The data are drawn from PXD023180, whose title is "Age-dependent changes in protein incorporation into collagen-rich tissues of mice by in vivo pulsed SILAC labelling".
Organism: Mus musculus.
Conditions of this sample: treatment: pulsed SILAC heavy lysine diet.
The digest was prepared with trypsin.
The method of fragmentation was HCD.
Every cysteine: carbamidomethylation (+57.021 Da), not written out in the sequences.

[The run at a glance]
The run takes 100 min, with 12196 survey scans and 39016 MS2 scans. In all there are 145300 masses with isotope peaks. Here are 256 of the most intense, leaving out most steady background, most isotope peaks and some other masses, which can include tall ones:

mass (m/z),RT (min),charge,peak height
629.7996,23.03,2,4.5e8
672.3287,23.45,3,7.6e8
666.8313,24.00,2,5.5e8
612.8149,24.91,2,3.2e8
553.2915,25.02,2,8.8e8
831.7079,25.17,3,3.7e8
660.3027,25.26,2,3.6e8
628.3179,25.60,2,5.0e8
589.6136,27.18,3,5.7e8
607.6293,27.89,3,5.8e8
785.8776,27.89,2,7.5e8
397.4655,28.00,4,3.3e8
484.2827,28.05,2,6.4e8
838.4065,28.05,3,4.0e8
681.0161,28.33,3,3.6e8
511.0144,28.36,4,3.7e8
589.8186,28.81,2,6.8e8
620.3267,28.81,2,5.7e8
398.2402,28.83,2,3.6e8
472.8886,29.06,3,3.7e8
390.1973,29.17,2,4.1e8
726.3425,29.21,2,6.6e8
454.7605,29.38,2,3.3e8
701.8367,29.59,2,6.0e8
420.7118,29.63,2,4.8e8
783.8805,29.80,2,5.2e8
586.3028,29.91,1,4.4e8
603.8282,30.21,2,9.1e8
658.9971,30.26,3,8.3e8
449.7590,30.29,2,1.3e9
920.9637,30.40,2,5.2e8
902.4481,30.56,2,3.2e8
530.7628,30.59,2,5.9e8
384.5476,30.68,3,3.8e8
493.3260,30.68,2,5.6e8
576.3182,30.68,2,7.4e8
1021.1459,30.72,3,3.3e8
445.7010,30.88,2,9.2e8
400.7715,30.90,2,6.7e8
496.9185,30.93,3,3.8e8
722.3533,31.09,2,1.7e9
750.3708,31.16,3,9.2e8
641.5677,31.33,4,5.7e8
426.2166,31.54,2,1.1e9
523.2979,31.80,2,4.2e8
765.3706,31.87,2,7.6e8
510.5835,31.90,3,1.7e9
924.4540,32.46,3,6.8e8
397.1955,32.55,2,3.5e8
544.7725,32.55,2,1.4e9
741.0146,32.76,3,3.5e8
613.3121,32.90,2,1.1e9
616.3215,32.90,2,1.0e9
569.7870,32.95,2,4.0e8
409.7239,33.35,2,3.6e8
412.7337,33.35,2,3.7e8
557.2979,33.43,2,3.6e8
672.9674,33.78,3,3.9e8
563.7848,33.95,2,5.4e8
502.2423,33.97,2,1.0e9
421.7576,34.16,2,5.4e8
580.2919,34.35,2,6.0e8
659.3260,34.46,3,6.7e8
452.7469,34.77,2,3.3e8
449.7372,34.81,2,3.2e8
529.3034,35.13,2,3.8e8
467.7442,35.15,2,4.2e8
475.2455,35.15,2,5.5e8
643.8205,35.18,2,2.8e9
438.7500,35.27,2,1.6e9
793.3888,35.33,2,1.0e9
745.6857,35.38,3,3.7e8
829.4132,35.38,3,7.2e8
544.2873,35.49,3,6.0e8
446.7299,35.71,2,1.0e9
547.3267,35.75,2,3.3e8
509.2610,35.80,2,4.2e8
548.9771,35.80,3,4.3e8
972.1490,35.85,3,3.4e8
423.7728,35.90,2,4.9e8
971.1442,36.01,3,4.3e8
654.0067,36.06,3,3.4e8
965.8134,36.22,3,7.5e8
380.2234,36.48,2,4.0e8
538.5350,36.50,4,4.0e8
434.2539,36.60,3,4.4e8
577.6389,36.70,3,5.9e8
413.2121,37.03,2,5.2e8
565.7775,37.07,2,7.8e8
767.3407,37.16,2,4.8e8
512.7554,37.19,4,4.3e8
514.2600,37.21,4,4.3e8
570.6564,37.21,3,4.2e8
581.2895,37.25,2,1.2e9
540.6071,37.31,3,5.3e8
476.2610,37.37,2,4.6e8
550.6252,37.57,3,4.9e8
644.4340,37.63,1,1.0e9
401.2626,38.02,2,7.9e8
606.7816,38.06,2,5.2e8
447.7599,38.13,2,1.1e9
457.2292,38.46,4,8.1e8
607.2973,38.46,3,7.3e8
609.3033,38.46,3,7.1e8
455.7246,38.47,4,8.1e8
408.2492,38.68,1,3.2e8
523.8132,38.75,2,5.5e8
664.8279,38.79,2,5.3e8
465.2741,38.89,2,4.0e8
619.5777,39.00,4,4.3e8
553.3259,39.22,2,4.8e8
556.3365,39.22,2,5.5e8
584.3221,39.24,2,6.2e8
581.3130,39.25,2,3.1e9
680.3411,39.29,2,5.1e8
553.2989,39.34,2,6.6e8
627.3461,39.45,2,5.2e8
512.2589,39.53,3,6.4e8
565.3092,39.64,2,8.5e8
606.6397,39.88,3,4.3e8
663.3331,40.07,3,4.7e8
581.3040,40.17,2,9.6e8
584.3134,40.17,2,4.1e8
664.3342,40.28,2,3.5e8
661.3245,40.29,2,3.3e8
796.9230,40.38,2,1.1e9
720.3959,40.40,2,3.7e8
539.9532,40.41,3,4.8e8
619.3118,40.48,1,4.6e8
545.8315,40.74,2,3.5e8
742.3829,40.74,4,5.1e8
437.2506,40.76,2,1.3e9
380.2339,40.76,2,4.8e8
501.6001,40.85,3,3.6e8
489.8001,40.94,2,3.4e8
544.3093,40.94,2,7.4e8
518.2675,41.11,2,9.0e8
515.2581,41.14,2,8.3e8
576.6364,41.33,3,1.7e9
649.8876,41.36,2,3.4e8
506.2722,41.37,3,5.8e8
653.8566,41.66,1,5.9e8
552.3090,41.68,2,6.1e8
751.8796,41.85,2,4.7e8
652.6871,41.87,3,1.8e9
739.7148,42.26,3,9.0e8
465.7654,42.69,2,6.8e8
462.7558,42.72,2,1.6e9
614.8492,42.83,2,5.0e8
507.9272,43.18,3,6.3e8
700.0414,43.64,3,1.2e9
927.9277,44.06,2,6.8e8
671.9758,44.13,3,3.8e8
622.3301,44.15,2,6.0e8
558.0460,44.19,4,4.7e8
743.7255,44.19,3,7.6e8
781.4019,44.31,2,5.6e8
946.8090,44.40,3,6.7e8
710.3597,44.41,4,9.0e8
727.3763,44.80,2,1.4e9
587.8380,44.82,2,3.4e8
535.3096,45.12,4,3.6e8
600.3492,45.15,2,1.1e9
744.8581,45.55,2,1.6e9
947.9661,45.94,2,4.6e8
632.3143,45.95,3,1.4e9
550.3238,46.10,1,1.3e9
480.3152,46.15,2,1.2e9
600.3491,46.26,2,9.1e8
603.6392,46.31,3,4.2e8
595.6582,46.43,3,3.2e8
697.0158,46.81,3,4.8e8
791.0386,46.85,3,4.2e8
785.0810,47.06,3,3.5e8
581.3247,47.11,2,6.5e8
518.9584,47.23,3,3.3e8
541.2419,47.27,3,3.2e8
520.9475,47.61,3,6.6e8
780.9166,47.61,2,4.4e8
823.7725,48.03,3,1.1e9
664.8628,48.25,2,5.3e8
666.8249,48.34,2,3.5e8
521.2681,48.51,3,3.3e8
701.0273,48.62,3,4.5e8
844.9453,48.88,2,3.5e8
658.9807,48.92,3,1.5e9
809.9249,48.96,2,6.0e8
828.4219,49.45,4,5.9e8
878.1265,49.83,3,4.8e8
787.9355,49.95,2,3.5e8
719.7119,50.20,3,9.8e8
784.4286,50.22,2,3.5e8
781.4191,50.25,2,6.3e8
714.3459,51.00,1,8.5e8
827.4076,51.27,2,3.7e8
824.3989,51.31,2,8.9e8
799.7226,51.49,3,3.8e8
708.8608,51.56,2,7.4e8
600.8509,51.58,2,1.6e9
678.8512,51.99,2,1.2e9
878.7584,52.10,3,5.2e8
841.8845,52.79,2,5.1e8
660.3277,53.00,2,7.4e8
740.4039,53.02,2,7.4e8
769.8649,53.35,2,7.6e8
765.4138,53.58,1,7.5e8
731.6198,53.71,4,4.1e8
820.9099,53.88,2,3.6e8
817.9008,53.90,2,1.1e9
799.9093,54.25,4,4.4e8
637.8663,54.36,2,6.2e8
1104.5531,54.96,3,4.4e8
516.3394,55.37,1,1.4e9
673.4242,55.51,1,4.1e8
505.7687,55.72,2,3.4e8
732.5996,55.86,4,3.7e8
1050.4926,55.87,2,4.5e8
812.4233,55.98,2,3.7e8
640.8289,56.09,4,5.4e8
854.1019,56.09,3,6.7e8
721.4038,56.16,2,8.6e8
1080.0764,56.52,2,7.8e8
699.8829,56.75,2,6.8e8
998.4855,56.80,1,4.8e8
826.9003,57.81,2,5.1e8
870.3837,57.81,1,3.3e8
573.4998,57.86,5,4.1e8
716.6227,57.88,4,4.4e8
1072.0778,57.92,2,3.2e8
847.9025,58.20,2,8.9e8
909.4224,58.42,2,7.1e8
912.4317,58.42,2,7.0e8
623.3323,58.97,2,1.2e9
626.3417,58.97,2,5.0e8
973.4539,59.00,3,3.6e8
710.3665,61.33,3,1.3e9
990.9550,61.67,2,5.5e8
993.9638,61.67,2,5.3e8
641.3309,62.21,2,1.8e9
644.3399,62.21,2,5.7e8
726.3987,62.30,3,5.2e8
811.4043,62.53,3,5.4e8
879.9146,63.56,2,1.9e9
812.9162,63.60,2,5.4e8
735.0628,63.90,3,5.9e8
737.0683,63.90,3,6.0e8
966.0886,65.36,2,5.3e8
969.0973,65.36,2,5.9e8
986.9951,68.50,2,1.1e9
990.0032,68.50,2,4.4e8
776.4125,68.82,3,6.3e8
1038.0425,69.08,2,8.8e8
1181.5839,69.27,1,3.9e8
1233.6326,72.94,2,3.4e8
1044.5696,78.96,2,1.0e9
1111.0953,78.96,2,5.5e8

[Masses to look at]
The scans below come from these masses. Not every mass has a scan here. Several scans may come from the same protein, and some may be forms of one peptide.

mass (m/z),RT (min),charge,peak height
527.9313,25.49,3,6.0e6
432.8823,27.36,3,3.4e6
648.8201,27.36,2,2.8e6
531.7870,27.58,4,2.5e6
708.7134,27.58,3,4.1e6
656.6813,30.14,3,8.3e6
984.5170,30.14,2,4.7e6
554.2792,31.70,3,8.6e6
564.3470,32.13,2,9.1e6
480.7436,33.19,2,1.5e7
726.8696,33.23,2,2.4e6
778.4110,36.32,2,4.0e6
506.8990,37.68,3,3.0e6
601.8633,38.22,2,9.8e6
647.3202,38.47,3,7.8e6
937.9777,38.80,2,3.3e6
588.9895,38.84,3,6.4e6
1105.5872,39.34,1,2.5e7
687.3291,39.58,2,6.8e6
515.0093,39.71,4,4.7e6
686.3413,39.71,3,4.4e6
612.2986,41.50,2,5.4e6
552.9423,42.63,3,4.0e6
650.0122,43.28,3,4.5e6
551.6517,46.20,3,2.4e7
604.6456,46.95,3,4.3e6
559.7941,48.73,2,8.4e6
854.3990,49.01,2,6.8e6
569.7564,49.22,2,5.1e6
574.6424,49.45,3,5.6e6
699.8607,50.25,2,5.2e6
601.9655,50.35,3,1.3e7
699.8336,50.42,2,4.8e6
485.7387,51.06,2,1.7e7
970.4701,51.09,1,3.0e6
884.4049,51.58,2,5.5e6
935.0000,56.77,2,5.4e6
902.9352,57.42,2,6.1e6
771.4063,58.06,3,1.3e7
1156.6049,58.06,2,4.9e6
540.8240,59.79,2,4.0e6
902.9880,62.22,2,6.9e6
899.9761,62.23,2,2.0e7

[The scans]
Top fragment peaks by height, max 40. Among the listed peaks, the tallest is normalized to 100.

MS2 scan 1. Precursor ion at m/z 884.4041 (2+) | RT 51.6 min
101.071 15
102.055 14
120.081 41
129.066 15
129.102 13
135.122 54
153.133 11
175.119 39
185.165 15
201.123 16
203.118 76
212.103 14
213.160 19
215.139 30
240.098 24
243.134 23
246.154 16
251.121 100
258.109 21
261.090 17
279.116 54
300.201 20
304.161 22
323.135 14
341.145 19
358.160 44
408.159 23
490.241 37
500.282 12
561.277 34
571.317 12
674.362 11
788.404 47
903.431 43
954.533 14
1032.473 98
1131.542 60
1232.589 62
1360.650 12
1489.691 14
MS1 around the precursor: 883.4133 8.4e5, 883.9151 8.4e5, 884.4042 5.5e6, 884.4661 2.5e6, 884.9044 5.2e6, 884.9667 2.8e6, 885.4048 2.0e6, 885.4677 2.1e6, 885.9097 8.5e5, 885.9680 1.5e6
Call: FMEQTVEDNLAWER (99%)
Protein: Myomesin 2 (Myom2, Q14BI5)
Fragment matches:
175.12  y(1)
304.16  y(2)
490.24  y(3)
561.28  y(4)
674.36  y(5)
788.40  y(6)
903.43  y(7)
1032.47  y(8)
1131.54  y(9)
1232.59  y(10)
1360.65  y(11)
1489.69  y(12)
279.12  b(2)
408.16  b(3)
251.12  a(2)
201.12  int(TV)
240.10  int(EQ-H2O)
258.11  int(EQ)
261.09  int(ME)
101.07  immonium Q
102.06  immonium E
120.08  immonium F

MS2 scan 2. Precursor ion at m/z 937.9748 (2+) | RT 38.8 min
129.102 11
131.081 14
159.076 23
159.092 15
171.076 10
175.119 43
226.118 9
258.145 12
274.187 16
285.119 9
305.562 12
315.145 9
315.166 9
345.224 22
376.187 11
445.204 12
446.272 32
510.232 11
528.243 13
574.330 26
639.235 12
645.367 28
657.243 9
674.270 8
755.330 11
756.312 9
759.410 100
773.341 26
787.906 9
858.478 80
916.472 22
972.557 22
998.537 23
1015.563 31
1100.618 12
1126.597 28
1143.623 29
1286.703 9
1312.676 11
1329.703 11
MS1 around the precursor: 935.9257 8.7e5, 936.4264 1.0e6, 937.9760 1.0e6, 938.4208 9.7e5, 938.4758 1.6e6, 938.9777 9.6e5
Call: SAVGSGSWQR[Deamidated]VNAQTAVR (90%)
Protein: Myomesin 2 (Myom2, Q14BI5)
Fragment matches:
175.12  y(1)
274.19  y(2)
345.22  y(3)
446.27  y(4)
574.33  y(5)
645.37  y(6)
759.41  y(7)
858.48  y(8)
1015.56  y(9)
1143.62  y(10)
1329.70  y(11)
159.08  b(2)
258.15  b(3)
315.17  b(4)
998.54  y(9)-NH3
1126.60  y(10)-NH3
1312.68  y(11)-NH3
528.24  b(7)-H2O
131.08  a(2)
315.15  int(WQ)
159.09  immonium W

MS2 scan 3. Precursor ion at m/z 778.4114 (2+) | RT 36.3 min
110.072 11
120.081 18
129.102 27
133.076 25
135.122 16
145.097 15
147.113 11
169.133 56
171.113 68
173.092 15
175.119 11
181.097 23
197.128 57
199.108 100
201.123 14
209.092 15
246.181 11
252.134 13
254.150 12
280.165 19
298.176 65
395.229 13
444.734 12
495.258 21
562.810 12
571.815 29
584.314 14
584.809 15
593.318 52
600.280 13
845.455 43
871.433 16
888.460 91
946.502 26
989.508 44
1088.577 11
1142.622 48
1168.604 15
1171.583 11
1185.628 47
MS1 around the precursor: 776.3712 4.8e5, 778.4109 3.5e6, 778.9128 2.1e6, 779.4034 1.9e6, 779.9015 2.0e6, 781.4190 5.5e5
Call: ATPTPVTPEMQ[Deamidated]RVK (40%) or ATPTPVTPEMQR[Deamidated]VK (35%)
Protein: Nebulin (Neb, A0A571BF58), if the peptide is right
Fragment matches (best match):
147.11  y(1)
246.18  y(2)
888.46  y(7)
444.73  y(7)^2
989.51  y(8)
495.26  y(8)^2
1088.58  y(9)
1185.63  y(10)
593.32  y(10)^2
173.09  b(2)
129.10  y(1)-H2O
871.43  y(7)-NH3
1168.60  y(10)-NH3
584.31  y(10)-H2O^2
584.81  y(10)-NH3^2
252.13  b(3)-H2O
145.10  a(2)
280.17  int(TPV-H2O)
298.18  int(TPV)
395.23  int(PTPV)

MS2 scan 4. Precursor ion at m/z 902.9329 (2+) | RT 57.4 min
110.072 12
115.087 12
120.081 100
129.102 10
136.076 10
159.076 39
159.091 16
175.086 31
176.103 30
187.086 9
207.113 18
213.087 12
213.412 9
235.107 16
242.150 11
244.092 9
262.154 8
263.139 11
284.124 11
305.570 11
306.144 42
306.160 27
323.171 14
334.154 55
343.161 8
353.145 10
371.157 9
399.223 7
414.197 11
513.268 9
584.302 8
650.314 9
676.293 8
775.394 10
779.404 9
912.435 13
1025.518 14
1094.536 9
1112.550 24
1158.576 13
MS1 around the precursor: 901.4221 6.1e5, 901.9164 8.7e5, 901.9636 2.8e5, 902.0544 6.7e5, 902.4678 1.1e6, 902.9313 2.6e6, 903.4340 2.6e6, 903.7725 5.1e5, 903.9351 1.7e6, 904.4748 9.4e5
Call: FWLQAEHLSPDASFR[Deamidated] (40%)
Protein: Myomesin 2 (Myom2, Q14BI5), if the peptide is right
Fragment matches:
176.10  y(1)
323.17  y(2)
334.15  b(2)
912.44  b(7)
1025.52  b(8)
513.27  b(8)^2
1112.55  b(9)
159.08  y(1)-NH3
306.14  y(2)-NH3
676.29  y(6)-NH3
1094.54  b(9)-H2O
306.16  a(2)
207.11  int(SF-CO)
213.09  int(PD)
235.11  int(SF)
242.15  int(LQ)
284.12  int(PDA)
371.16  int(SPDA)
110.07  immonium H
120.08  immonium F
159.09  immonium W

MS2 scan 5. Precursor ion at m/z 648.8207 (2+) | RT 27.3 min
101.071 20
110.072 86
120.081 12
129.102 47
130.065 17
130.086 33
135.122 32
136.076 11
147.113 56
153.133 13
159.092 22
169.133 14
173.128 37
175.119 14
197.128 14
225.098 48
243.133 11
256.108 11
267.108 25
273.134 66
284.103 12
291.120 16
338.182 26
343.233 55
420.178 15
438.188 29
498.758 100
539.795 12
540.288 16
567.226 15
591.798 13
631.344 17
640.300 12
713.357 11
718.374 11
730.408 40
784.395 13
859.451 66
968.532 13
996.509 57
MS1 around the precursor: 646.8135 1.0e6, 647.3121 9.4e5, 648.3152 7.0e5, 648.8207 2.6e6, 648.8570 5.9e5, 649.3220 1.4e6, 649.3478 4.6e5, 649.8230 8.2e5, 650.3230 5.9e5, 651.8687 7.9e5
Call: NWHEVNSSPVK (99%)
Protein: Myomesin 2 (Myom2, Q14BI5)
Fragment matches:
147.11  y(1)
343.23  y(3)
631.34  y(6)
730.41  y(7)
859.45  y(8)
996.51  y(9)
498.76  y(9)^2
591.80  y(10)^2
438.19  b(3)
567.23  b(4)
129.10  y(1)-H2O
130.09  y(1)-NH3
284.10  b(2)-NH3
420.18  b(3)-H2O
273.13  a(2)
640.30  prec-NH3^2
169.13  int(PV-CO)
197.13  int(PV)
267.11  int(HE)
110.07  immonium H
159.09  immonium W

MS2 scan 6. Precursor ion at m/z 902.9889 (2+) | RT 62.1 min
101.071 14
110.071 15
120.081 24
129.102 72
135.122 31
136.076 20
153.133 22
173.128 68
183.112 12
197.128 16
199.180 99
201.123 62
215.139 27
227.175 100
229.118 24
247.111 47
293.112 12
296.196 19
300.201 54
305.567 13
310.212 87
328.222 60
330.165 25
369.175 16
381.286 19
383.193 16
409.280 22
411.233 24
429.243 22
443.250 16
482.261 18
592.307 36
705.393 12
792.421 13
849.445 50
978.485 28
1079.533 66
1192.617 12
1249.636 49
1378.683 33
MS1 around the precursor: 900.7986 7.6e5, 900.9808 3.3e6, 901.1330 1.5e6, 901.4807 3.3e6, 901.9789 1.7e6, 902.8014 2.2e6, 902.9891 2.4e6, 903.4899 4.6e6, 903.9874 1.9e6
Call: ILTVEGLTEGSLYEFK[Label:13C(6)] (99%)
Protein: Myomesin 2 (Myom2, Q14BI5)
Fragment matches:
153.13  y(1)
300.20  y(2)
429.24  y(3)
592.31  y(4)
705.39  y(5)
792.42  y(6)
849.45  y(7)
978.49  y(8)
1079.53  y(9)
1192.62  y(10)
1249.64  y(11)
1378.68  y(12)
227.18  b(2)
328.22  b(3)
135.12  y(1)-H2O
411.23  y(3)-H2O
310.21  b(3)-H2O
409.28  b(4)-H2O
199.18  a(2)
173.13  int(TV-CO)
183.11  int(TV-H2O)
197.13  int(LT-H2O)
201.12  int(TV)
215.14  int(LT)
229.12  int(VE)
293.11  int(YE)
330.17  int(TVE)
443.25  int(LTVE)
120.08  immonium F
136.08  immonium Y

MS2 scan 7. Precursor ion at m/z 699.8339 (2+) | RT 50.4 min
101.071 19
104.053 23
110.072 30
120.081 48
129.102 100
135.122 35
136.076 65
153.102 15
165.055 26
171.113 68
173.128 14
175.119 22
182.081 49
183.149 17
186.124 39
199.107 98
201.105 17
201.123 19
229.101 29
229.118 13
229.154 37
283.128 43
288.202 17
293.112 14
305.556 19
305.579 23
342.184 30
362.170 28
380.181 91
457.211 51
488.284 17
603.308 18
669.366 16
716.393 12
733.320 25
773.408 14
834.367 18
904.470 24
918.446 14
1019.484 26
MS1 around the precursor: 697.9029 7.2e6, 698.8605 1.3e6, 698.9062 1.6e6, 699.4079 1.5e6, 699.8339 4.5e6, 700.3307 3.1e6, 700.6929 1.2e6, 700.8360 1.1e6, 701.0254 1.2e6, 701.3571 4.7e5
Call: GKPMLDFETPTY (85%)
Protein: Nebulin (Neb, A0A571BF58)
Fragment matches:
182.08  y(1)
283.13  y(2)
380.18  y(3)
186.12  b(2)
918.45  b(8)
1019.48  b(9)
362.17  y(3)-H2O
342.18  int(PML)
457.21  int(PMLD)
733.32  int(PMLDFE)
104.05  immonium M
120.08  immonium F
136.08  immonium Y

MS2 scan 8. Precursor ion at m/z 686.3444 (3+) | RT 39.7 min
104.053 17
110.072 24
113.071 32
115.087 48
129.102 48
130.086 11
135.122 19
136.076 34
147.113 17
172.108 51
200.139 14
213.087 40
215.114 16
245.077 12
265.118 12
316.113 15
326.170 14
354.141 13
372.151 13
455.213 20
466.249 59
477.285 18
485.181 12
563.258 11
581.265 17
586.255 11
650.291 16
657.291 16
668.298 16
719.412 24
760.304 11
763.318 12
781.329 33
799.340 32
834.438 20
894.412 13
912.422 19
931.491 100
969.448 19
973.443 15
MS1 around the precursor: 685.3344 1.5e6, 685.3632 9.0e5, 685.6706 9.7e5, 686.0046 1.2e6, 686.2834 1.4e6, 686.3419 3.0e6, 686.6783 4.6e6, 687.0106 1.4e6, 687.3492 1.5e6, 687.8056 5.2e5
Call: EGSHGLSMLGRPDIEMAKK picked at isotope +1 (90%)
Protein: Nebulin (Neb, A0A571BF58)
Fragment matches:
147.11  y(1)
477.29  y(4)
719.41  y(6)
834.44  y(7)
931.49  y(8)
466.25  y(8)^2
581.27  b(6)
668.30  b(7)
799.34  b(8)
912.42  b(9)
969.45  b(10)
129.10  y(1)-H2O
130.09  y(1)-NH3
563.26  b(6)-H2O
650.29  b(7)-H2O
781.33  b(8)-H2O
894.41  b(9)-H2O
200.14  int(AK)
213.09  int(PD)
326.17  int(PDI)
455.21  int(PDIE)
586.26  int(PDIEM)
657.29  int(PDIEMA)
104.05  immonium M
110.07  immonium H

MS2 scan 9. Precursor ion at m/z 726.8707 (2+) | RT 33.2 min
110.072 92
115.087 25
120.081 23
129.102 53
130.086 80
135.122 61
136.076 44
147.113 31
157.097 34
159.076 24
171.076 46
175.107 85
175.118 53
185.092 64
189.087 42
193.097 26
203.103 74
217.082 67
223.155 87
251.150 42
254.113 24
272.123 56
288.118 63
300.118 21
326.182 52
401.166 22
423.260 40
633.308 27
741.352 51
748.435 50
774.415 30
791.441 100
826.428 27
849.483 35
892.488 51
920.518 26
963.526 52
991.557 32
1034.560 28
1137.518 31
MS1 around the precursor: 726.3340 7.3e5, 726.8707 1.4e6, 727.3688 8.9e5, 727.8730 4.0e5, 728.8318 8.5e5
Call: TTSEAATPNR[Deamidated]YLK (90%)
Protein: Myomesin 2 (Myom2, Q14BI5)
Fragment matches:
147.11  y(1)
423.26  y(3)
791.44  y(6)
892.49  y(7)
963.53  y(8)
1034.56  y(9)
203.10  b(2)
129.10  y(1)-H2O
130.09  y(1)-NH3
774.42  y(6)-NH3
185.09  b(2)-H2O
272.12  b(3)-H2O
401.17  b(4)-H2O
175.11  a(2)
171.08  int(TS-H2O)
189.09  int(TS)
217.08  int(SE)
288.12  int(SEA)
136.08  immonium Y

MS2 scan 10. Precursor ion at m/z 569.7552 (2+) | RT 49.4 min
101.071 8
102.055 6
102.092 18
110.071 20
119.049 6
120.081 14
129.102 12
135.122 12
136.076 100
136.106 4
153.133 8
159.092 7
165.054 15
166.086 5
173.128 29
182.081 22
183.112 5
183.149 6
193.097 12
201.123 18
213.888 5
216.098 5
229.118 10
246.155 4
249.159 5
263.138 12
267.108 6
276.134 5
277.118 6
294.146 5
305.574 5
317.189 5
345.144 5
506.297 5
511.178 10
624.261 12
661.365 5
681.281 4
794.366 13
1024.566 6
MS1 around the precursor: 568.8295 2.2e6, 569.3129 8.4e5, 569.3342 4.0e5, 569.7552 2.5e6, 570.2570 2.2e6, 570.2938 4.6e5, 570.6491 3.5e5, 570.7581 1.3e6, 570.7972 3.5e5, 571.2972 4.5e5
Call: HEEDLLGYY (99%)
Protein: Myomesin 2 (Myom2, Q14BI5)
Fragment matches:
182.08  y(1)
345.14  y(2)
267.11  b(2)
511.18  b(4)
624.26  b(5)
794.37  b(7)
201.12  int(DL-CO)
229.12  int(DL)
102.06  immonium E
110.07  immonium H
136.08  immonium Y

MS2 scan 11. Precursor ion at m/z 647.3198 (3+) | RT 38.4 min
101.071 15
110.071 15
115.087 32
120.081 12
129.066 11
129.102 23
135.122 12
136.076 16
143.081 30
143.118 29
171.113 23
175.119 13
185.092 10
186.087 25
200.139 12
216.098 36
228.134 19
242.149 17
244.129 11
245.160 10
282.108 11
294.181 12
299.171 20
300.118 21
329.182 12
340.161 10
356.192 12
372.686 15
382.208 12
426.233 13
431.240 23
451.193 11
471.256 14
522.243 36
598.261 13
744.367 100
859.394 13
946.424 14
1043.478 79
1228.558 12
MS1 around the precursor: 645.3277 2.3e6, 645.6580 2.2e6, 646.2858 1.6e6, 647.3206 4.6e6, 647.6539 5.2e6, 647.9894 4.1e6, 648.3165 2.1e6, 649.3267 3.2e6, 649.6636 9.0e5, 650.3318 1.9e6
Call: AATNLAGIGQPSDPSEHFK (99%)
Protein: Myomesin 2 (Myom2, Q14BI5)
Fragment matches:
294.18  y(2)
431.24  y(3)
744.37  y(6)
372.69  y(6)^2
859.39  y(7)
946.42  y(8)
1043.48  y(9)
522.24  y(9)^2
1228.56  y(11)
143.08  b(2)
244.13  b(3)
471.26  b(5)
129.10  y(1)-H2O
340.16  b(4)-H2O
115.09  a(2)
129.07  int(AG)
143.12  int(GI-CO)
171.11  int(GI)
185.09  int(PS)
186.09  int(GQ)
200.14  int(NL-CO)
216.10  int(TN)
228.13  int(NL)
242.15  int(LAG)
282.11  int(PSD-H2O)
299.17  int(NLA)
300.12  int(PSD)
329.18  int(TNL)
356.19  int(NLAG)
451.19  int(PSEH)
598.26  int(PSEHF)
101.07  immonium Q
110.07  immonium H
120.08  immonium F

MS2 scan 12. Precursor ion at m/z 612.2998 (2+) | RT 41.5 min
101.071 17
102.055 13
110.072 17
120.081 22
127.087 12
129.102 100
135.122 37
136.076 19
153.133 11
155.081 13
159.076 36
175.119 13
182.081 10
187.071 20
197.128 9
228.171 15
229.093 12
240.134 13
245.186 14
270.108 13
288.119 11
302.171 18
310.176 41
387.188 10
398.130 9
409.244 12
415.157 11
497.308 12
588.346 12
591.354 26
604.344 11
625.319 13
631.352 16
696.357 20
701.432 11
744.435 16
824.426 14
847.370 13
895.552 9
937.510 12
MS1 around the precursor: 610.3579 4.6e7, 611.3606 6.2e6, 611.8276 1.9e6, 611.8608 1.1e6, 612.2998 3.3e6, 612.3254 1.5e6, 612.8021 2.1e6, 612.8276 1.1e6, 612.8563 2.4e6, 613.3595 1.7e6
Call: DANNLASEVKY (99%)
Protein: Nebulin (Neb, A0A571BF58)
Fragment matches:
182.08  y(1)
310.18  y(2)
409.24  y(3)
625.32  y(5)
696.36  y(6)
187.07  b(2)
415.16  b(4)
398.13  b(4)-NH3
159.08  a(2)
270.11  int(ASE-H2O)
288.12  int(ASE)
387.19  int(ASEV)
102.06  immonium E
136.08  immonium Y

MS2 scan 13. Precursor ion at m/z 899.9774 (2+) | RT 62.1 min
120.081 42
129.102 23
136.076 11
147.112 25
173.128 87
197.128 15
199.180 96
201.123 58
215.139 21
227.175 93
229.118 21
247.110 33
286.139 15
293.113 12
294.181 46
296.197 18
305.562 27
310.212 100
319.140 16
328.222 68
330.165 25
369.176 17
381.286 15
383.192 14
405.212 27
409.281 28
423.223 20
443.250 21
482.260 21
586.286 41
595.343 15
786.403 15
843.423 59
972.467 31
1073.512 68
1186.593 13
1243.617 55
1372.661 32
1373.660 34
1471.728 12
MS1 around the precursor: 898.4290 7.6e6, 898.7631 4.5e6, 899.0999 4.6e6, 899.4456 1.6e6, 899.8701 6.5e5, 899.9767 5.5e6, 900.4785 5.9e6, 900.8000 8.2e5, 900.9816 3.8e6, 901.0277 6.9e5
Relative to scan 6, the neutral mass is about 6.02 Da lighter. The peaks in common include scan 6's b(2) and b(3). Moved by the same mass: scan 6's y(1) to 147.11, y(2) to 294.18, y(3) to 423.22, y(4) to 586.29, y(6) to 786.40.
Call: ILTVEGLTEGSLYEFK (99%)
Protein: Myomesin 2 (Myom2, Q14BI5)
Fragment matches:
147.11  y(1)
294.18  y(2)
423.22  y(3)
586.29  y(4)
786.40  y(6)
843.42  y(7)
972.47  y(8)
1073.51  y(9)
1186.59  y(10)
1243.62  y(11)
1372.66  y(12)
1471.73  y(13)
227.18  b(2)
328.22  b(3)
129.10  y(1)-H2O
405.21  y(3)-H2O
310.21  b(3)-H2O
409.28  b(4)-H2O
595.34  b(6)-H2O
199.18  a(2)
173.13  int(TV-CO)
197.13  int(LT-H2O)
201.12  int(TV)
215.14  int(LT)
229.12  int(VE)
286.14  int(VEG)
293.11  int(YE)
330.17  int(TVE)
443.25  int(LTVE)
120.08  immonium F
136.08  immonium Y
1373.66  y(12) isotope

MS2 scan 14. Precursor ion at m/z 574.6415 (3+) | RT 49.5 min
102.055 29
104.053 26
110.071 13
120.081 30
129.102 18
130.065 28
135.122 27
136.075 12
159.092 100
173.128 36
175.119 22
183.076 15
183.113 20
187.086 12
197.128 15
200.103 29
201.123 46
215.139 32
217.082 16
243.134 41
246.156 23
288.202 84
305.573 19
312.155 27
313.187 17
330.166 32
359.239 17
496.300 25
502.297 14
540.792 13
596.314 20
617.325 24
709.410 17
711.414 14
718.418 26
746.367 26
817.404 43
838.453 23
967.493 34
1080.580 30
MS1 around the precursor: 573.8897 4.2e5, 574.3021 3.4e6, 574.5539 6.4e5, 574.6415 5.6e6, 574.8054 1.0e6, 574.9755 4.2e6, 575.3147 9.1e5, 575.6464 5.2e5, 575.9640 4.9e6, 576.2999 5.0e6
Call: LSELAQLEENVHLAR (99%)
Protein: Myomesin 2 (Myom2, Q14BI5)
Fragment matches:
175.12  y(1)
246.16  y(2)
359.24  y(3)
496.30  y(4)
709.41  y(6)
838.45  y(7)
967.49  y(8)
1080.58  y(9)
540.79  y(9)^2
201.12  b(2)
330.17  b(3)
596.31  y(10)-NH3^2
183.11  b(2)-H2O
312.16  b(3)-H2O
173.13  a(2)
313.19  int(LAQ)
102.06  immonium E
110.07  immonium H

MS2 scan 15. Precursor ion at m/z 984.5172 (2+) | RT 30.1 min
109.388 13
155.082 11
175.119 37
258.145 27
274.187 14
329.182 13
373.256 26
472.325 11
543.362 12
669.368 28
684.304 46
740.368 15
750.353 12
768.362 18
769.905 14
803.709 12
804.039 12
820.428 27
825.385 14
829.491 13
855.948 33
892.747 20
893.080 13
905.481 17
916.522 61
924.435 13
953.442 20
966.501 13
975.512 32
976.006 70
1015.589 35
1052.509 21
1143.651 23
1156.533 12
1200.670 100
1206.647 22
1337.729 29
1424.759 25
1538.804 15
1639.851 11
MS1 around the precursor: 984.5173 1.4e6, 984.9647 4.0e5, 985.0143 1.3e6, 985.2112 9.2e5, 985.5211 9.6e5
Call: SAVATNSHGQVSTNAAVVVR (99%)
Protein: Myomesin 2 (Myom2, Q14BI5)
Fragment matches:
175.12  y(1)
274.19  y(2)
373.26  y(3)
472.33  y(4)
543.36  y(5)
829.49  y(8)
916.52  y(9)
1015.59  y(10)
1143.65  y(11)
1200.67  y(12)
1337.73  y(13)
669.37  y(13)^2
1424.76  y(14)
1538.80  y(15)
769.91  y(15)^2
1639.85  y(16)
820.43  y(16)^2
855.95  y(17)^2
905.48  y(18)^2
258.15  b(3)
329.18  b(4)
768.36  b(8)
825.39  b(9)
953.44  b(10)
1052.51  b(11)
750.35  b(8)-H2O
740.37  a(8)
975.51  prec-H2O^2
976.01  prec-NH3^2

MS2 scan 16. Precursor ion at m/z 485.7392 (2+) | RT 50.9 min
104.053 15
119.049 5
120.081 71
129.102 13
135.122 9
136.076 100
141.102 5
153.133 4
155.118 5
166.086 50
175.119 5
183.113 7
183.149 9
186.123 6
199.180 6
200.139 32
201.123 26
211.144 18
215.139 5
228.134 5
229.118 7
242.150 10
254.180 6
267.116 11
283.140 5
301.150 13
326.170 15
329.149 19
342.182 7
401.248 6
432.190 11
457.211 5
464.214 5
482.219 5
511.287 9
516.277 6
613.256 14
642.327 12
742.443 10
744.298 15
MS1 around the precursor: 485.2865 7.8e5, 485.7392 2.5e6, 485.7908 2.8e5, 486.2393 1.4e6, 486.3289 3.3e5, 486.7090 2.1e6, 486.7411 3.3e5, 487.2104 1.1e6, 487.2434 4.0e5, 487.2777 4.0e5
Call: GKDPLMYF (98%)
Protein: Myomesin 2 (Myom2, Q14BI5)
Fragment matches:
166.09  y(1)
329.15  y(2)
186.12  b(2)
301.15  b(3)
511.29  b(5)
642.33  b(6)
283.14  b(3)-H2O
183.15  int(PL-CO)
211.14  int(PL)
326.17  int(DPL)
342.18  int(PLM)
457.21  int(DPLM)
104.05  immonium M
120.08  immonium F
136.08  immonium Y

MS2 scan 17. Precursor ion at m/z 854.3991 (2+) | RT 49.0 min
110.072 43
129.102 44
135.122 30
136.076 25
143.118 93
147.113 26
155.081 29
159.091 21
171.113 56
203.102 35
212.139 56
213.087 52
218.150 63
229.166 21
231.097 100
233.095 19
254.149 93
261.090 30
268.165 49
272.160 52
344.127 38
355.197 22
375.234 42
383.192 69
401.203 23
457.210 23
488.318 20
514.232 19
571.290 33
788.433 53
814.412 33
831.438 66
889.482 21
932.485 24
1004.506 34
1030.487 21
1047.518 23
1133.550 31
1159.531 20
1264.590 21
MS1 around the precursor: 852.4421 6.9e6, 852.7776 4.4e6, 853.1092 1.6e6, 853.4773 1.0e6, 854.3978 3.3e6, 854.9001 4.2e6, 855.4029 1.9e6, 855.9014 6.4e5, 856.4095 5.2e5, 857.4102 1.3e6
Call: GLTEMEDTPDMLR[Deamidated]AK (90%)
Protein: Nebulin (Neb, A0A571BF58)
Fragment matches:
147.11  y(1)
218.15  y(2)
375.23  y(3)
488.32  y(4)
831.44  y(7)
932.49  y(8)
1047.52  y(9)
171.11  b(2)
272.16  b(3)
401.20  b(4)
129.10  y(1)-H2O
814.41  y(7)-NH3
1030.49  y(9)-NH3
1159.53  y(10)-NH3
254.15  b(3)-H2O
383.19  b(4)-H2O
514.23  b(5)-H2O
143.12  a(2)
203.10  int(TE-CO)
213.09  int(PD)
231.10  int(TE)
233.10  int(EM-CO)
261.09  int(EM)
344.13  int(PDM)
457.21  int(PDML)

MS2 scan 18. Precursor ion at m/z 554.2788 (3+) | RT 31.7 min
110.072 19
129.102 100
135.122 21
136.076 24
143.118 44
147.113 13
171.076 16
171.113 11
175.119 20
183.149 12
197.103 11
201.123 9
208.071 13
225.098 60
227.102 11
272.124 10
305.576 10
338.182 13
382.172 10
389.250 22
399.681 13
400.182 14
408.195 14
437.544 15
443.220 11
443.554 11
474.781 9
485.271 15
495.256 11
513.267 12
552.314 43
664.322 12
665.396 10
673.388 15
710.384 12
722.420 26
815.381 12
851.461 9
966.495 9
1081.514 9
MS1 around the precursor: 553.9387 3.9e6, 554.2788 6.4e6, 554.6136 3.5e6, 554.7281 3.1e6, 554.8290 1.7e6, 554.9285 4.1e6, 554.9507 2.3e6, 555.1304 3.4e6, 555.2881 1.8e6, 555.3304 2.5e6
Call: SHLNKDDEGLYTLR (99%)
Protein: Myomesin 2 (Myom2, Q14BI5)
Fragment matches:
175.12  y(1)
389.25  y(3)
552.31  y(4)
665.40  y(5)
722.42  y(6)
851.46  y(7)
966.50  y(8)
1081.51  y(9)
225.10  b(2)
338.18  b(3)
197.10  a(2)
110.07  immonium H
136.08  immonium Y

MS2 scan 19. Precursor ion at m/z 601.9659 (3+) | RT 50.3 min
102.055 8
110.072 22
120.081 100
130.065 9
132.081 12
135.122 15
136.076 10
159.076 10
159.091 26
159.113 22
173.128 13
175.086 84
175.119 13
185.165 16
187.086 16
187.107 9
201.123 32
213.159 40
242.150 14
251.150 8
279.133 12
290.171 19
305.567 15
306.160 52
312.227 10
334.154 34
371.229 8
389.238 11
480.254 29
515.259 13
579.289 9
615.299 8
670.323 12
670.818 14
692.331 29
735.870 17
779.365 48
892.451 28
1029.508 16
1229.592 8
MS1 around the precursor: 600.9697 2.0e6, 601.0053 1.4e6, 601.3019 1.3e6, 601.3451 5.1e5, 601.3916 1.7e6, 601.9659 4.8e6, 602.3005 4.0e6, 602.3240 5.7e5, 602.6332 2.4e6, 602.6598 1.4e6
Call: FWLQAEHLSPDASFR (99%)
Protein: Myomesin 2 (Myom2, Q14BI5)
Fragment matches:
175.12  y(1)
480.25  y(4)
692.33  y(6)
779.37  y(7)
892.45  y(8)
1029.51  y(9)
515.26  y(9)^2
1229.59  y(11)
615.30  y(11)^2
735.87  y(13)^2
334.15  b(2)
670.32  y(12)-H2O^2
670.82  y(12)-NH3^2
306.16  a(2)
159.08  int(AS)
173.13  int(LS-CO)
201.12  int(LS)
242.15  int(LQ)
251.15  int(HL)
102.06  immonium E
110.07  immonium H
120.08  immonium F
159.09  immonium W

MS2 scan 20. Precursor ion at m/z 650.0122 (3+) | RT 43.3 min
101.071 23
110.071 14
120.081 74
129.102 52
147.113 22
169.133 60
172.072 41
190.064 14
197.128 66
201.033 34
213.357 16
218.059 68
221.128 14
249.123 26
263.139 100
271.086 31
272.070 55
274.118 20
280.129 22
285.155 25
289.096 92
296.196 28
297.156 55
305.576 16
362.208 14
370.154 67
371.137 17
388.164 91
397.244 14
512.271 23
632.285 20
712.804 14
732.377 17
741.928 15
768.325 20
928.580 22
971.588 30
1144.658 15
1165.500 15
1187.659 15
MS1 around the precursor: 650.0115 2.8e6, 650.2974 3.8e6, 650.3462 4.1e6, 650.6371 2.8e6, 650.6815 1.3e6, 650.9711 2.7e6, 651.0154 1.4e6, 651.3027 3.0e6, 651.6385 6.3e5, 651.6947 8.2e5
Call: GCFTPVVTDPITER[Deamidated]VKK (35%)
Protein: Nebulin (Neb, A0A571BF58), if the peptide is right
Fragment matches:
147.11  y(1)
971.59  y(8)
1187.66  y(10)
741.93  y(13)^2
218.06  b(2)
129.10  y(1)-H2O
190.06  a(2)
120.08  immonium F

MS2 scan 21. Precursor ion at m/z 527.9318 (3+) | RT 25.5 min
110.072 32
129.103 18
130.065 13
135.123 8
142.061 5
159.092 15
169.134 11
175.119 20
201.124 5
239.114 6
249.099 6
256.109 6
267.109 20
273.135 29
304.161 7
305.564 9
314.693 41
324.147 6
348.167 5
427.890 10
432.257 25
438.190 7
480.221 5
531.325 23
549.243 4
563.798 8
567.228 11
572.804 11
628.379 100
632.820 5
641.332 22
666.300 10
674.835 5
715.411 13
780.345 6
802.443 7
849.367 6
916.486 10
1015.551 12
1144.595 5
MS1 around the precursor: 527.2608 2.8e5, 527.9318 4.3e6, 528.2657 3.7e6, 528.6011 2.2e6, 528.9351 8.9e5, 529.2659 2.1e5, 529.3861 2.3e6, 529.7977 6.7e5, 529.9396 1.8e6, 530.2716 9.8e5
Compared with scan 5, the neutral mass is about 285.15 Da heavier. Shared peaks include that scan's b(3) and b(4). Moved by the same mass: that scan's y(1) to 432.26 (y(3) here), y(3) to 628.38 (y(5) here), y(6) to 916.49 (y(8) here), y(7) to 1015.55 (y(9) here), y(8) to 1144.60 (y(10) here).
Call: NWHEVNSSPVKER (99%)
Protein: Myomesin 2 (Myom2, Q14BI5)
Fragment matches:
175.12  y(1)
304.16  y(2)
432.26  y(3)
531.33  y(4)
628.38  y(5)
314.69  y(5)^2
715.41  y(6)
802.44  y(7)
916.49  y(8)
1015.55  y(9)
1144.60  y(10)
572.80  y(10)^2
641.33  y(11)^2
427.89  y(11)^3
438.19  b(3)
567.23  b(4)
666.30  b(5)
780.35  b(6)
563.80  y(10)-H2O^2
632.82  y(11)-NH3^2
849.37  b(7)-H2O
273.14  a(2)
239.11  int(HE-CO)
249.10  int(HE-H2O)
267.11  int(HE)
324.15  int(WH)
480.22  int(HEVN)
110.07  immonium H
159.09  immonium W

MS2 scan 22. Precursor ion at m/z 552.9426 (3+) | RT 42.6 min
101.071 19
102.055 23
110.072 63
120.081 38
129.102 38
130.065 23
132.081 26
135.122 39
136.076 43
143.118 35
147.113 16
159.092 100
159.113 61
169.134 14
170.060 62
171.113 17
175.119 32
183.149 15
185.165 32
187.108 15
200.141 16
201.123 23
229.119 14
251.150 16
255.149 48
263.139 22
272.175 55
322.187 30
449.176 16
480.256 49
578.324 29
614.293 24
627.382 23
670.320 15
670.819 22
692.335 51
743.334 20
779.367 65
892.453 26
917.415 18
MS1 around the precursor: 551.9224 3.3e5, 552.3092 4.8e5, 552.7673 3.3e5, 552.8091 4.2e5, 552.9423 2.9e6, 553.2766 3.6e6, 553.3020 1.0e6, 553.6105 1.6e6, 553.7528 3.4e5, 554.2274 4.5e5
Against scan 19, this peptide measures about 147.07 Da lighter. Shared peaks include that scan's y(1), y(4), y(6), y(7) and y(8).
Call: WLQAEHLSPDASFR (90%)
Protein: Myomesin 2 (Myom2, Q14BI5)
Fragment matches:
175.12  y(1)
322.19  y(2)
480.26  y(4)
692.34  y(6)
779.37  y(7)
892.45  y(8)
670.32  y(12)-H2O^2
670.82  y(12)-NH3^2
272.18  a(2)
201.12  int(LS)
251.15  int(HL)
101.07  immonium Q
102.06  immonium E
110.07  immonium H
120.08  immonium F
159.09  immonium W

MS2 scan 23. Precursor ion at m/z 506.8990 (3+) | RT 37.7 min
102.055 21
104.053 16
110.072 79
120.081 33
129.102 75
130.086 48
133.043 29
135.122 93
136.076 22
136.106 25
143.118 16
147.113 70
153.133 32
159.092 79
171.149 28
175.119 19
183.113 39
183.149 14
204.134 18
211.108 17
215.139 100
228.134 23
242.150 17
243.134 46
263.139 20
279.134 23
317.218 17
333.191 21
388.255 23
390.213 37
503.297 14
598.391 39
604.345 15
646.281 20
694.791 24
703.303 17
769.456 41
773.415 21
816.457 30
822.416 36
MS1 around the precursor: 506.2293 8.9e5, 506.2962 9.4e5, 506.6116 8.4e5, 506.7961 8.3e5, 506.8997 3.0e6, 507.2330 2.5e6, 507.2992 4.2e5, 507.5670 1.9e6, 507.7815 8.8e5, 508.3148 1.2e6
Call: LNCDGHSMTLGWK (99%)
Protein: Myomesin 2 (Myom2, Q14BI5)
Fragment matches:
147.11  y(1)
333.19  y(2)
390.21  y(3)
503.30  y(4)
604.35  y(5)
822.42  y(7)
646.28  y(11)^2
703.30  y(12)^2
228.13  b(2)
129.10  y(1)-H2O
130.09  y(1)-NH3
694.79  y(12)-NH3^2
211.11  b(2)-NH3
104.05  immonium M
110.07  immonium H
133.04  immonium C(cam)
159.09  immonium W

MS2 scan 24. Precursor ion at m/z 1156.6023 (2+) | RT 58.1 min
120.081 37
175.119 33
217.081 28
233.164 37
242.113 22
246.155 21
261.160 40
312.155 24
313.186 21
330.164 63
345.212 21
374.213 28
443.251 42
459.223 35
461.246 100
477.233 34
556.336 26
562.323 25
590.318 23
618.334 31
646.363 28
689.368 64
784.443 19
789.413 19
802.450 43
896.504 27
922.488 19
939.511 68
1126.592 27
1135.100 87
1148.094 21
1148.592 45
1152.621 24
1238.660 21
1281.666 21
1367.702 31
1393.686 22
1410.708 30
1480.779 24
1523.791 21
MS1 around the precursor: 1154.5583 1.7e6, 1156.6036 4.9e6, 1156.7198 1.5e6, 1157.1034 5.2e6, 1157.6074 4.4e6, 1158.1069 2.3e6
Call: FLSELAQLEENVHLAR[Deamidated]SQAR (90%)
Protein: Myomesin 2 (Myom2, Q14BI5)
Fragment matches:
175.12  y(1)
246.16  y(2)
374.21  y(3)
461.25  y(4)
618.33  y(5)
689.37  y(6)
802.45  y(7)
939.51  y(8)
1152.62  y(10)
1281.67  y(11)
1410.71  y(12)
1523.79  y(13)
261.16  b(2)
477.23  b(4)
590.32  b(5)
789.41  b(7)
784.44  y(7)-H2O
922.49  y(8)-NH3
1393.69  y(12)-NH3
459.22  b(4)-H2O
233.16  a(2)
562.32  a(5)
1148.09  prec-NH3^2
217.08  int(SE)
312.16  int(LSE-H2O)
313.19  int(LAQ)
330.16  int(LSE)
443.25  int(LSEL)
120.08  immonium F
1148.59  prec-NH3^2 isotope

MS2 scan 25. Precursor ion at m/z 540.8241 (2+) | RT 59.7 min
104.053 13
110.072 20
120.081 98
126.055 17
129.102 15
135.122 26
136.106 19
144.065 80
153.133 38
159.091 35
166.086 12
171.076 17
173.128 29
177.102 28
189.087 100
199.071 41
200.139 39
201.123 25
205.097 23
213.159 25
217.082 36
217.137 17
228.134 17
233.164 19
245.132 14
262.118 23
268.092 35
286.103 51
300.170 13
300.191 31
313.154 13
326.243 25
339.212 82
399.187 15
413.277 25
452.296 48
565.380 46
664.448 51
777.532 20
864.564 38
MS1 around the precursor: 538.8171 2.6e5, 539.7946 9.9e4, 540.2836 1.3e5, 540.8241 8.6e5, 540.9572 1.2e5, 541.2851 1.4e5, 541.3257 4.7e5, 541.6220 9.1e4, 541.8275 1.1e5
Call: DTSLVILWK[Label:13C(6)] (99%)
Protein: Myomesin 2 (Myom2, Q14BI5)
Fragment matches:
153.13  y(1)
339.21  y(2)
452.30  y(3)
565.38  y(4)
664.45  y(5)
777.53  y(6)
864.56  y(7)
217.08  b(2)
135.12  y(1)-H2O
136.11  y(1)-NH3
199.07  b(2)-H2O
286.10  b(3)-H2O
399.19  b(4)-H2O
189.09  a(2)
173.13  int(SL-CO)
201.12  int(SL)
213.16  int(LV)
300.17  int(LW)
300.19  int(SLV)
326.24  int(LVI)
413.28  int(SLVI)
159.09  immonium W

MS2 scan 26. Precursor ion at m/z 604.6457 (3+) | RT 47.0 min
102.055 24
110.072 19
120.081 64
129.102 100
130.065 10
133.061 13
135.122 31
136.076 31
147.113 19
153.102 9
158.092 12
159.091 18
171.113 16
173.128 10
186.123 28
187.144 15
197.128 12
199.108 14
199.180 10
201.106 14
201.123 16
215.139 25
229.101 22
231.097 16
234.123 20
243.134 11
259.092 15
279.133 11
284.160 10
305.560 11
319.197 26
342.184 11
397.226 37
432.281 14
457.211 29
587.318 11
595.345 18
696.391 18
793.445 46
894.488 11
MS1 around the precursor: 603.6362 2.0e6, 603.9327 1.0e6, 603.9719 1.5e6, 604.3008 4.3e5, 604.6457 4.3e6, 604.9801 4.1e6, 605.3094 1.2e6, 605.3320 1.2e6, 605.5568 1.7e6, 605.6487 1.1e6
Against scan 7, the neutral mass is about 413.26 Da heavier. Shared peaks include that scan's b(2). Shifted by that mass: scan 7's y(1) to 595.35 (y(5) here), y(2) to 696.39 (y(6) here), y(3) to 793.45 (y(7) here).
Call: GKPMLDFETPTYITAK (99%)
Protein: Nebulin (Neb, A0A571BF58)
Fragment matches:
147.11  y(1)
319.20  y(3)
432.28  y(4)
595.35  y(5)
696.39  y(6)
793.45  y(7)
397.23  y(7)^2
894.49  y(8)
186.12  b(2)
129.10  y(1)-H2O
201.12  y(2)-NH3
342.18  int(PML)
457.21  int(PMLD)
102.06  immonium E
120.08  immonium F
136.08  immonium Y

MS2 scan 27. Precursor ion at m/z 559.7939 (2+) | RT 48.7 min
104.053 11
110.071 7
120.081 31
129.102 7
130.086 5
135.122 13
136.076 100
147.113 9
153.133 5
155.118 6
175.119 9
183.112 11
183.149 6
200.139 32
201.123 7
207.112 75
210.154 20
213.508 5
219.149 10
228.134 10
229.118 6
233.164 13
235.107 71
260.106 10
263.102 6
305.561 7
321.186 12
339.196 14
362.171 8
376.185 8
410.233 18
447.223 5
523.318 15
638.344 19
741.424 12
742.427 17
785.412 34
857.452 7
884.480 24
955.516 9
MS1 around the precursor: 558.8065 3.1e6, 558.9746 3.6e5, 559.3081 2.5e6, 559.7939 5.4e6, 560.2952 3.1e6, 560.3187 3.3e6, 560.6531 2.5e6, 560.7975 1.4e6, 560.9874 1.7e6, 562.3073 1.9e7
Call: YAVFDLAEGK[Label:13C(6)] (99%)
Protein: Myomesin 2 (Myom2, Q14BI5)
Fragment matches:
153.13  y(1)
210.15  y(2)
339.20  y(3)
410.23  y(4)
523.32  y(5)
638.34  y(6)
785.41  y(7)
884.48  y(8)
955.52  y(9)
235.11  b(2)
135.12  y(1)-H2O
321.19  y(3)-H2O
207.11  a(2)
201.12  int(DL-CO)
229.12  int(DL)
263.10  int(FD)
362.17  int(VFD)
376.19  int(FDL)
447.22  int(FDLA)
120.08  immonium F
136.08  immonium Y

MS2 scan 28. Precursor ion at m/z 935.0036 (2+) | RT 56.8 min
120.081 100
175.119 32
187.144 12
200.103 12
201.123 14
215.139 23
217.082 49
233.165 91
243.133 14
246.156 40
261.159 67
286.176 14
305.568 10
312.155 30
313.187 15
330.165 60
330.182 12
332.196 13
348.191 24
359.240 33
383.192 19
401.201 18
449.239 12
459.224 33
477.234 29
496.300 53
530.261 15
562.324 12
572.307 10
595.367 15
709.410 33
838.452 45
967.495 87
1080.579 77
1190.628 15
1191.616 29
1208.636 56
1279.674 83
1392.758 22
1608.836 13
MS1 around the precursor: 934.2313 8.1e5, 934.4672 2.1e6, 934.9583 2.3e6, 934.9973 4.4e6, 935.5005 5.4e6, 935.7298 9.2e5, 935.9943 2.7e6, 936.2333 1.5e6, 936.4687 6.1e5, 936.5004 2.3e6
Relative to scan 14, the neutral mass is about 147.09 Da heavier. Recurring here: scan 14's y(1), y(2), y(3), y(4), y(6), y(7), y(8) and y(9).
Call: FLSELAQLEENVHLAR (90%)
Protein: Myomesin 2 (Myom2, Q14BI5)
Fragment matches:
175.12  y(1)
246.16  y(2)
359.24  y(3)
496.30  y(4)
595.37  y(5)
709.41  y(6)
838.45  y(7)
967.50  y(8)
1080.58  y(9)
1208.64  y(10)
1279.67  y(11)
1392.76  y(12)
1608.84  y(14)
261.16  b(2)
348.19  b(3)
477.23  b(4)
1190.63  y(10)-H2O
1191.62  y(10)-NH3
330.18  b(3)-H2O
459.22  b(4)-H2O
572.31  b(5)-H2O
233.17  a(2)
449.24  a(4)
200.10  int(AQ)
201.12  int(LS)
215.14  int(EL-CO)
217.08  int(SE)
243.13  int(EL)
312.16  int(LSE-H2O)
313.19  int(LAQ)
330.17  int(LSE)
401.20  int(SELA)
120.08  immonium F

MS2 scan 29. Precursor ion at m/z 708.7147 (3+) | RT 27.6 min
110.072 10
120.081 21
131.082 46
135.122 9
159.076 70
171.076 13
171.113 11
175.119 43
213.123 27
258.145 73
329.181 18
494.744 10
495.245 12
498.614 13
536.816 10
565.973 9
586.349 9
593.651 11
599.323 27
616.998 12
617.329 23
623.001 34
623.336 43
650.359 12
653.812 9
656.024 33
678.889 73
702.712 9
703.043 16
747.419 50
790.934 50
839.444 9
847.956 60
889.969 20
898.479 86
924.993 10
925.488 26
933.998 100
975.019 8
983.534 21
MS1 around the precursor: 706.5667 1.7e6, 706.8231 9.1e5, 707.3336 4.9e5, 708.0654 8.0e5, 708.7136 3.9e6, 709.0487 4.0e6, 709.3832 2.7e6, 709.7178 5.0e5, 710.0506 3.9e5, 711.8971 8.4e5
Against scan 15, the neutral mass is about 156.10 Da heavier. Shared peaks include that scan's b(3), b(4) and y(1). Shifted by that mass, divided by the ion's charge: scan 15's y(13)^2 to 747.42 (y(14)^2 here), y(15)^2 to 847.96 (y(16)^2 here), y(16)^2 to 898.48 (y(17)^2 here), y(17)^2 to 934.00 (y(18)^2 here), y(18)^2 to 983.53 (y(19)^2 here).
Call: SAVATNSHGQVSTNAAVVVRR (99%)
Protein: Myomesin 2 (Myom2, Q14BI5)
Fragment matches:
175.12  y(1)
536.82  y(10)^2
586.35  y(11)^2
678.89  y(13)^2
747.42  y(14)^2
790.93  y(15)^2
847.96  y(16)^2
898.48  y(17)^2
934.00  y(18)^2
623.00  y(18)^3
983.53  y(19)^2
656.02  y(19)^3
159.08  b(2)
258.15  b(3)
329.18  b(4)
839.44  y(16)-NH3^2
889.97  y(17)-NH3^2
924.99  y(18)-H2O^2
925.49  y(18)-NH3^2
975.02  y(19)-NH3^2
131.08  a(2)
702.71  prec-H2O^3
703.04  prec-NH3^3
171.11  int(AV)
110.07  immonium H
623.34  y(18)^3 isotope

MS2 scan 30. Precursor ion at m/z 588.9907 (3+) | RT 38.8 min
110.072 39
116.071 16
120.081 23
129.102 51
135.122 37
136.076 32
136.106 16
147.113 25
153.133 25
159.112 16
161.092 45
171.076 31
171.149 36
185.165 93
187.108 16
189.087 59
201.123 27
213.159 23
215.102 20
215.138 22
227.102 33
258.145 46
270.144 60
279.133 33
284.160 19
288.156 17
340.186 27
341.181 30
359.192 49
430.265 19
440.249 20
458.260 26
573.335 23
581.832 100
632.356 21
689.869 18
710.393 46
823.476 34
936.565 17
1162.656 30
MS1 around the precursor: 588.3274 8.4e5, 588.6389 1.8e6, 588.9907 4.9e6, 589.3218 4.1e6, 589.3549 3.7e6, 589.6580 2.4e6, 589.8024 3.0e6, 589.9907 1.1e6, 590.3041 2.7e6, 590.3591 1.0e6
Call: TSVVDTPEIIHAQQVK (99%)
Protein: Nebulin (Neb, A0A571BF58)
Fragment matches:
147.11  y(1)
573.34  y(5)
710.39  y(6)
823.48  y(7)
936.57  y(8)
1162.66  y(10)
581.83  y(10)^2
632.36  y(11)^2
689.87  y(12)^2
189.09  b(2)
288.16  b(3)
129.10  y(1)-H2O
171.08  b(2)-H2O
270.14  b(3)-H2O
161.09  a(2)
159.11  int(SV-CO)
187.11  int(SV)
215.10  int(VD)
227.10  int(PE)
340.19  int(PEI)
110.07  immonium H

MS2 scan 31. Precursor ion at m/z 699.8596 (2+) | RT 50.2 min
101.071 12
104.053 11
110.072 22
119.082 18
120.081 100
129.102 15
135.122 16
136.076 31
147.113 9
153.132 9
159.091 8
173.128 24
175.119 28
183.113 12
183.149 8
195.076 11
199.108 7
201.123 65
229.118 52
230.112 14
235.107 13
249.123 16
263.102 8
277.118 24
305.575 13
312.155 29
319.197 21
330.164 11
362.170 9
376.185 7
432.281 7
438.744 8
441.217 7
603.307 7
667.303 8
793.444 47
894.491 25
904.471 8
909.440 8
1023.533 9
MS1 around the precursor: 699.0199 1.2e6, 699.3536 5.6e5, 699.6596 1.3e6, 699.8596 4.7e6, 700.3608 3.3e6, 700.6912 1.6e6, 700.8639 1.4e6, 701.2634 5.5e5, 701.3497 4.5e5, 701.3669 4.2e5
Compared with scan 26, the neutral mass is about 413.21 Da lighter. The peaks in common include scan 26's y(1), y(3), y(4), y(7) and y(8).
Call: LDFETPTYITAK (99%)
Protein: Nebulin (Neb, A0A571BF58)
Fragment matches:
147.11  y(1)
319.20  y(3)
432.28  y(4)
793.44  y(7)
894.49  y(8)
1023.53  y(9)
229.12  b(2)
376.19  b(3)
129.10  y(1)-H2O
438.74  y(8)-H2O^2
201.12  a(2)
199.11  int(TP)
235.11  int(DF-CO)
249.12  int(FE-CO)
263.10  int(DF)
277.12  int(FE)
362.17  int(PTY)
120.08  immonium F
136.08  immonium Y

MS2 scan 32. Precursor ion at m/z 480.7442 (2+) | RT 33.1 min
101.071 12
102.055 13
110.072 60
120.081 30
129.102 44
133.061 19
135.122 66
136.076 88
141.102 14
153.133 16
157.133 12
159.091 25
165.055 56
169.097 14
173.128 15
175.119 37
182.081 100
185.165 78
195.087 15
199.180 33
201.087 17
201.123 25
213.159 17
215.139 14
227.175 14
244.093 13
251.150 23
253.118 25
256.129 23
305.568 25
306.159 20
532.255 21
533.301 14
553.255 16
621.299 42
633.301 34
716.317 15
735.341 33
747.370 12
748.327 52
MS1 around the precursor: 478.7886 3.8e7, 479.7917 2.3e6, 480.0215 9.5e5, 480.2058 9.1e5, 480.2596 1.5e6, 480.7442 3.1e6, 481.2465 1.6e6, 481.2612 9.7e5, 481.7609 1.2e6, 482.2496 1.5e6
Call: VLDTPEMR (99%)
Protein: Nebulin (Neb, A0A571BF58)
Fragment matches:
175.12  y(1)
306.16  y(2)
532.26  y(4)
633.30  y(5)
748.33  y(6)
213.16  b(2)
185.17  a(2)
102.06  immonium E

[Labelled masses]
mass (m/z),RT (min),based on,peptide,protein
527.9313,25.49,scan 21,NWHEVNSSPVKER,Myom2
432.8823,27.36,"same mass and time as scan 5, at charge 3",NWHEVNSSPVK,Myom2
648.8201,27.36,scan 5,NWHEVNSSPVK,Myom2
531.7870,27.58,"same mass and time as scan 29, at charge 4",SAVATNSHGQVSTNAAVVVRR,Myom2
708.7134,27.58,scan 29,SAVATNSHGQVSTNAAVVVRR,Myom2
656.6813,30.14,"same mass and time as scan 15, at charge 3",SAVATNSHGQVSTNAAVVVR,Myom2
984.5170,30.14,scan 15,SAVATNSHGQVSTNAAVVVR,Myom2
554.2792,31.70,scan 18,SHLNKDDEGLYTLR,Myom2
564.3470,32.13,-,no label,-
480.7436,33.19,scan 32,VLDTPEMR,Neb
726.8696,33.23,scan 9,TTSEAATPNR[Deamidated]YLK,Myom2
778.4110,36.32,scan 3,ATPTPVTPEMQ[Deamidated]RVK (only a guess),"Neb, if the peptide is right"
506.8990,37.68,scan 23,LNCDGHSMTLGWK,Myom2
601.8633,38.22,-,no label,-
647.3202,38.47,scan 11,AATNLAGIGQPSDPSEHFK,Myom2
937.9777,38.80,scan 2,SAVGSGSWQR[Deamidated]VNAQTAVR,Myom2
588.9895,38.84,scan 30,TSVVDTPEIIHAQQVK,Neb
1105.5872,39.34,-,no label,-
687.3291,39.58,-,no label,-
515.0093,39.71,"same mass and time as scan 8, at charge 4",EGSHGLSMLGRPDIEMAKK picked at isotope +1,Neb
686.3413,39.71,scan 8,EGSHGLSMLGRPDIEMAKK picked at isotope +1,Neb
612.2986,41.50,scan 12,DANNLASEVKY,Neb
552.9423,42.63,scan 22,WLQAEHLSPDASFR,Myom2
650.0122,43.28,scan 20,GCFTPVVTDPITER[Deamidated]VKK (only a guess),"Neb, if the peptide is right"
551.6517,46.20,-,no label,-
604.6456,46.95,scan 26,GKPMLDFETPTYITAK,Neb
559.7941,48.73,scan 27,YAVFDLAEGK[Label:13C(6)],Myom2
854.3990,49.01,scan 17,GLTEMEDTPDMLR[Deamidated]AK,Neb
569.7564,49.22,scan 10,HEEDLLGYY,Myom2
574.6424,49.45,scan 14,LSELAQLEENVHLAR,Myom2
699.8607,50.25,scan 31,LDFETPTYITAK,Neb
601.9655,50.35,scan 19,FWLQAEHLSPDASFR,Myom2
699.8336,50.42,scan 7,GKPMLDFETPTY,Neb
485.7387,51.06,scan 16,GKDPLMYF,Myom2
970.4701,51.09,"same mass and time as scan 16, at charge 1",GKDPLMYF,Myom2
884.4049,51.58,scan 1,FMEQTVEDNLAWER,Myom2
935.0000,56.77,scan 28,FLSELAQLEENVHLAR,Myom2
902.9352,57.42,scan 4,FWLQAEHLSPDASFR[Deamidated] (only a guess),"Myom2, if the peptide is right"
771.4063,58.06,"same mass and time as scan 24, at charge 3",FLSELAQLEENVHLAR[Deamidated]SQAR,Myom2
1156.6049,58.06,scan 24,FLSELAQLEENVHLAR[Deamidated]SQAR,Myom2
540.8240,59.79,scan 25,DTSLVILWK[Label:13C(6)],Myom2
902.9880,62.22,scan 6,ILTVEGLTEGSLYEFK[Label:13C(6)],Myom2
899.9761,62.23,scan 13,ILTVEGLTEGSLYEFK,Myom2

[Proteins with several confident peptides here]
- Scans 1, 2, 5, 6, 9, 10, 11, 13, 14, 15, 16, 18, 19, 21, 22, 23, 24, 25, 27, 28 and 29: 20 peptides of Myomesin 2 (Myom2, Q14BI5). These scans cover residues 104-123, 130-143, 228-248, 343-356, 538-545, 549-566, 570-579, 637-645, 720-732, 756-784, 786-804, 826-834, 861-873 and 1034-1048 of its 1463 residues. Scan 4 may belong here too.
- Scans 7, 8, 12, 17, 26, 30, 31 and 32: 8 peptides of Nebulin (Neb, A0A571BF58). These scans cover residues 6526-6544, 6581-6591, 6670-6685, 6745-6759, 6820-6835 and 7269-7276 of its 7523 residues. Scans 3 and 20 may belong here too.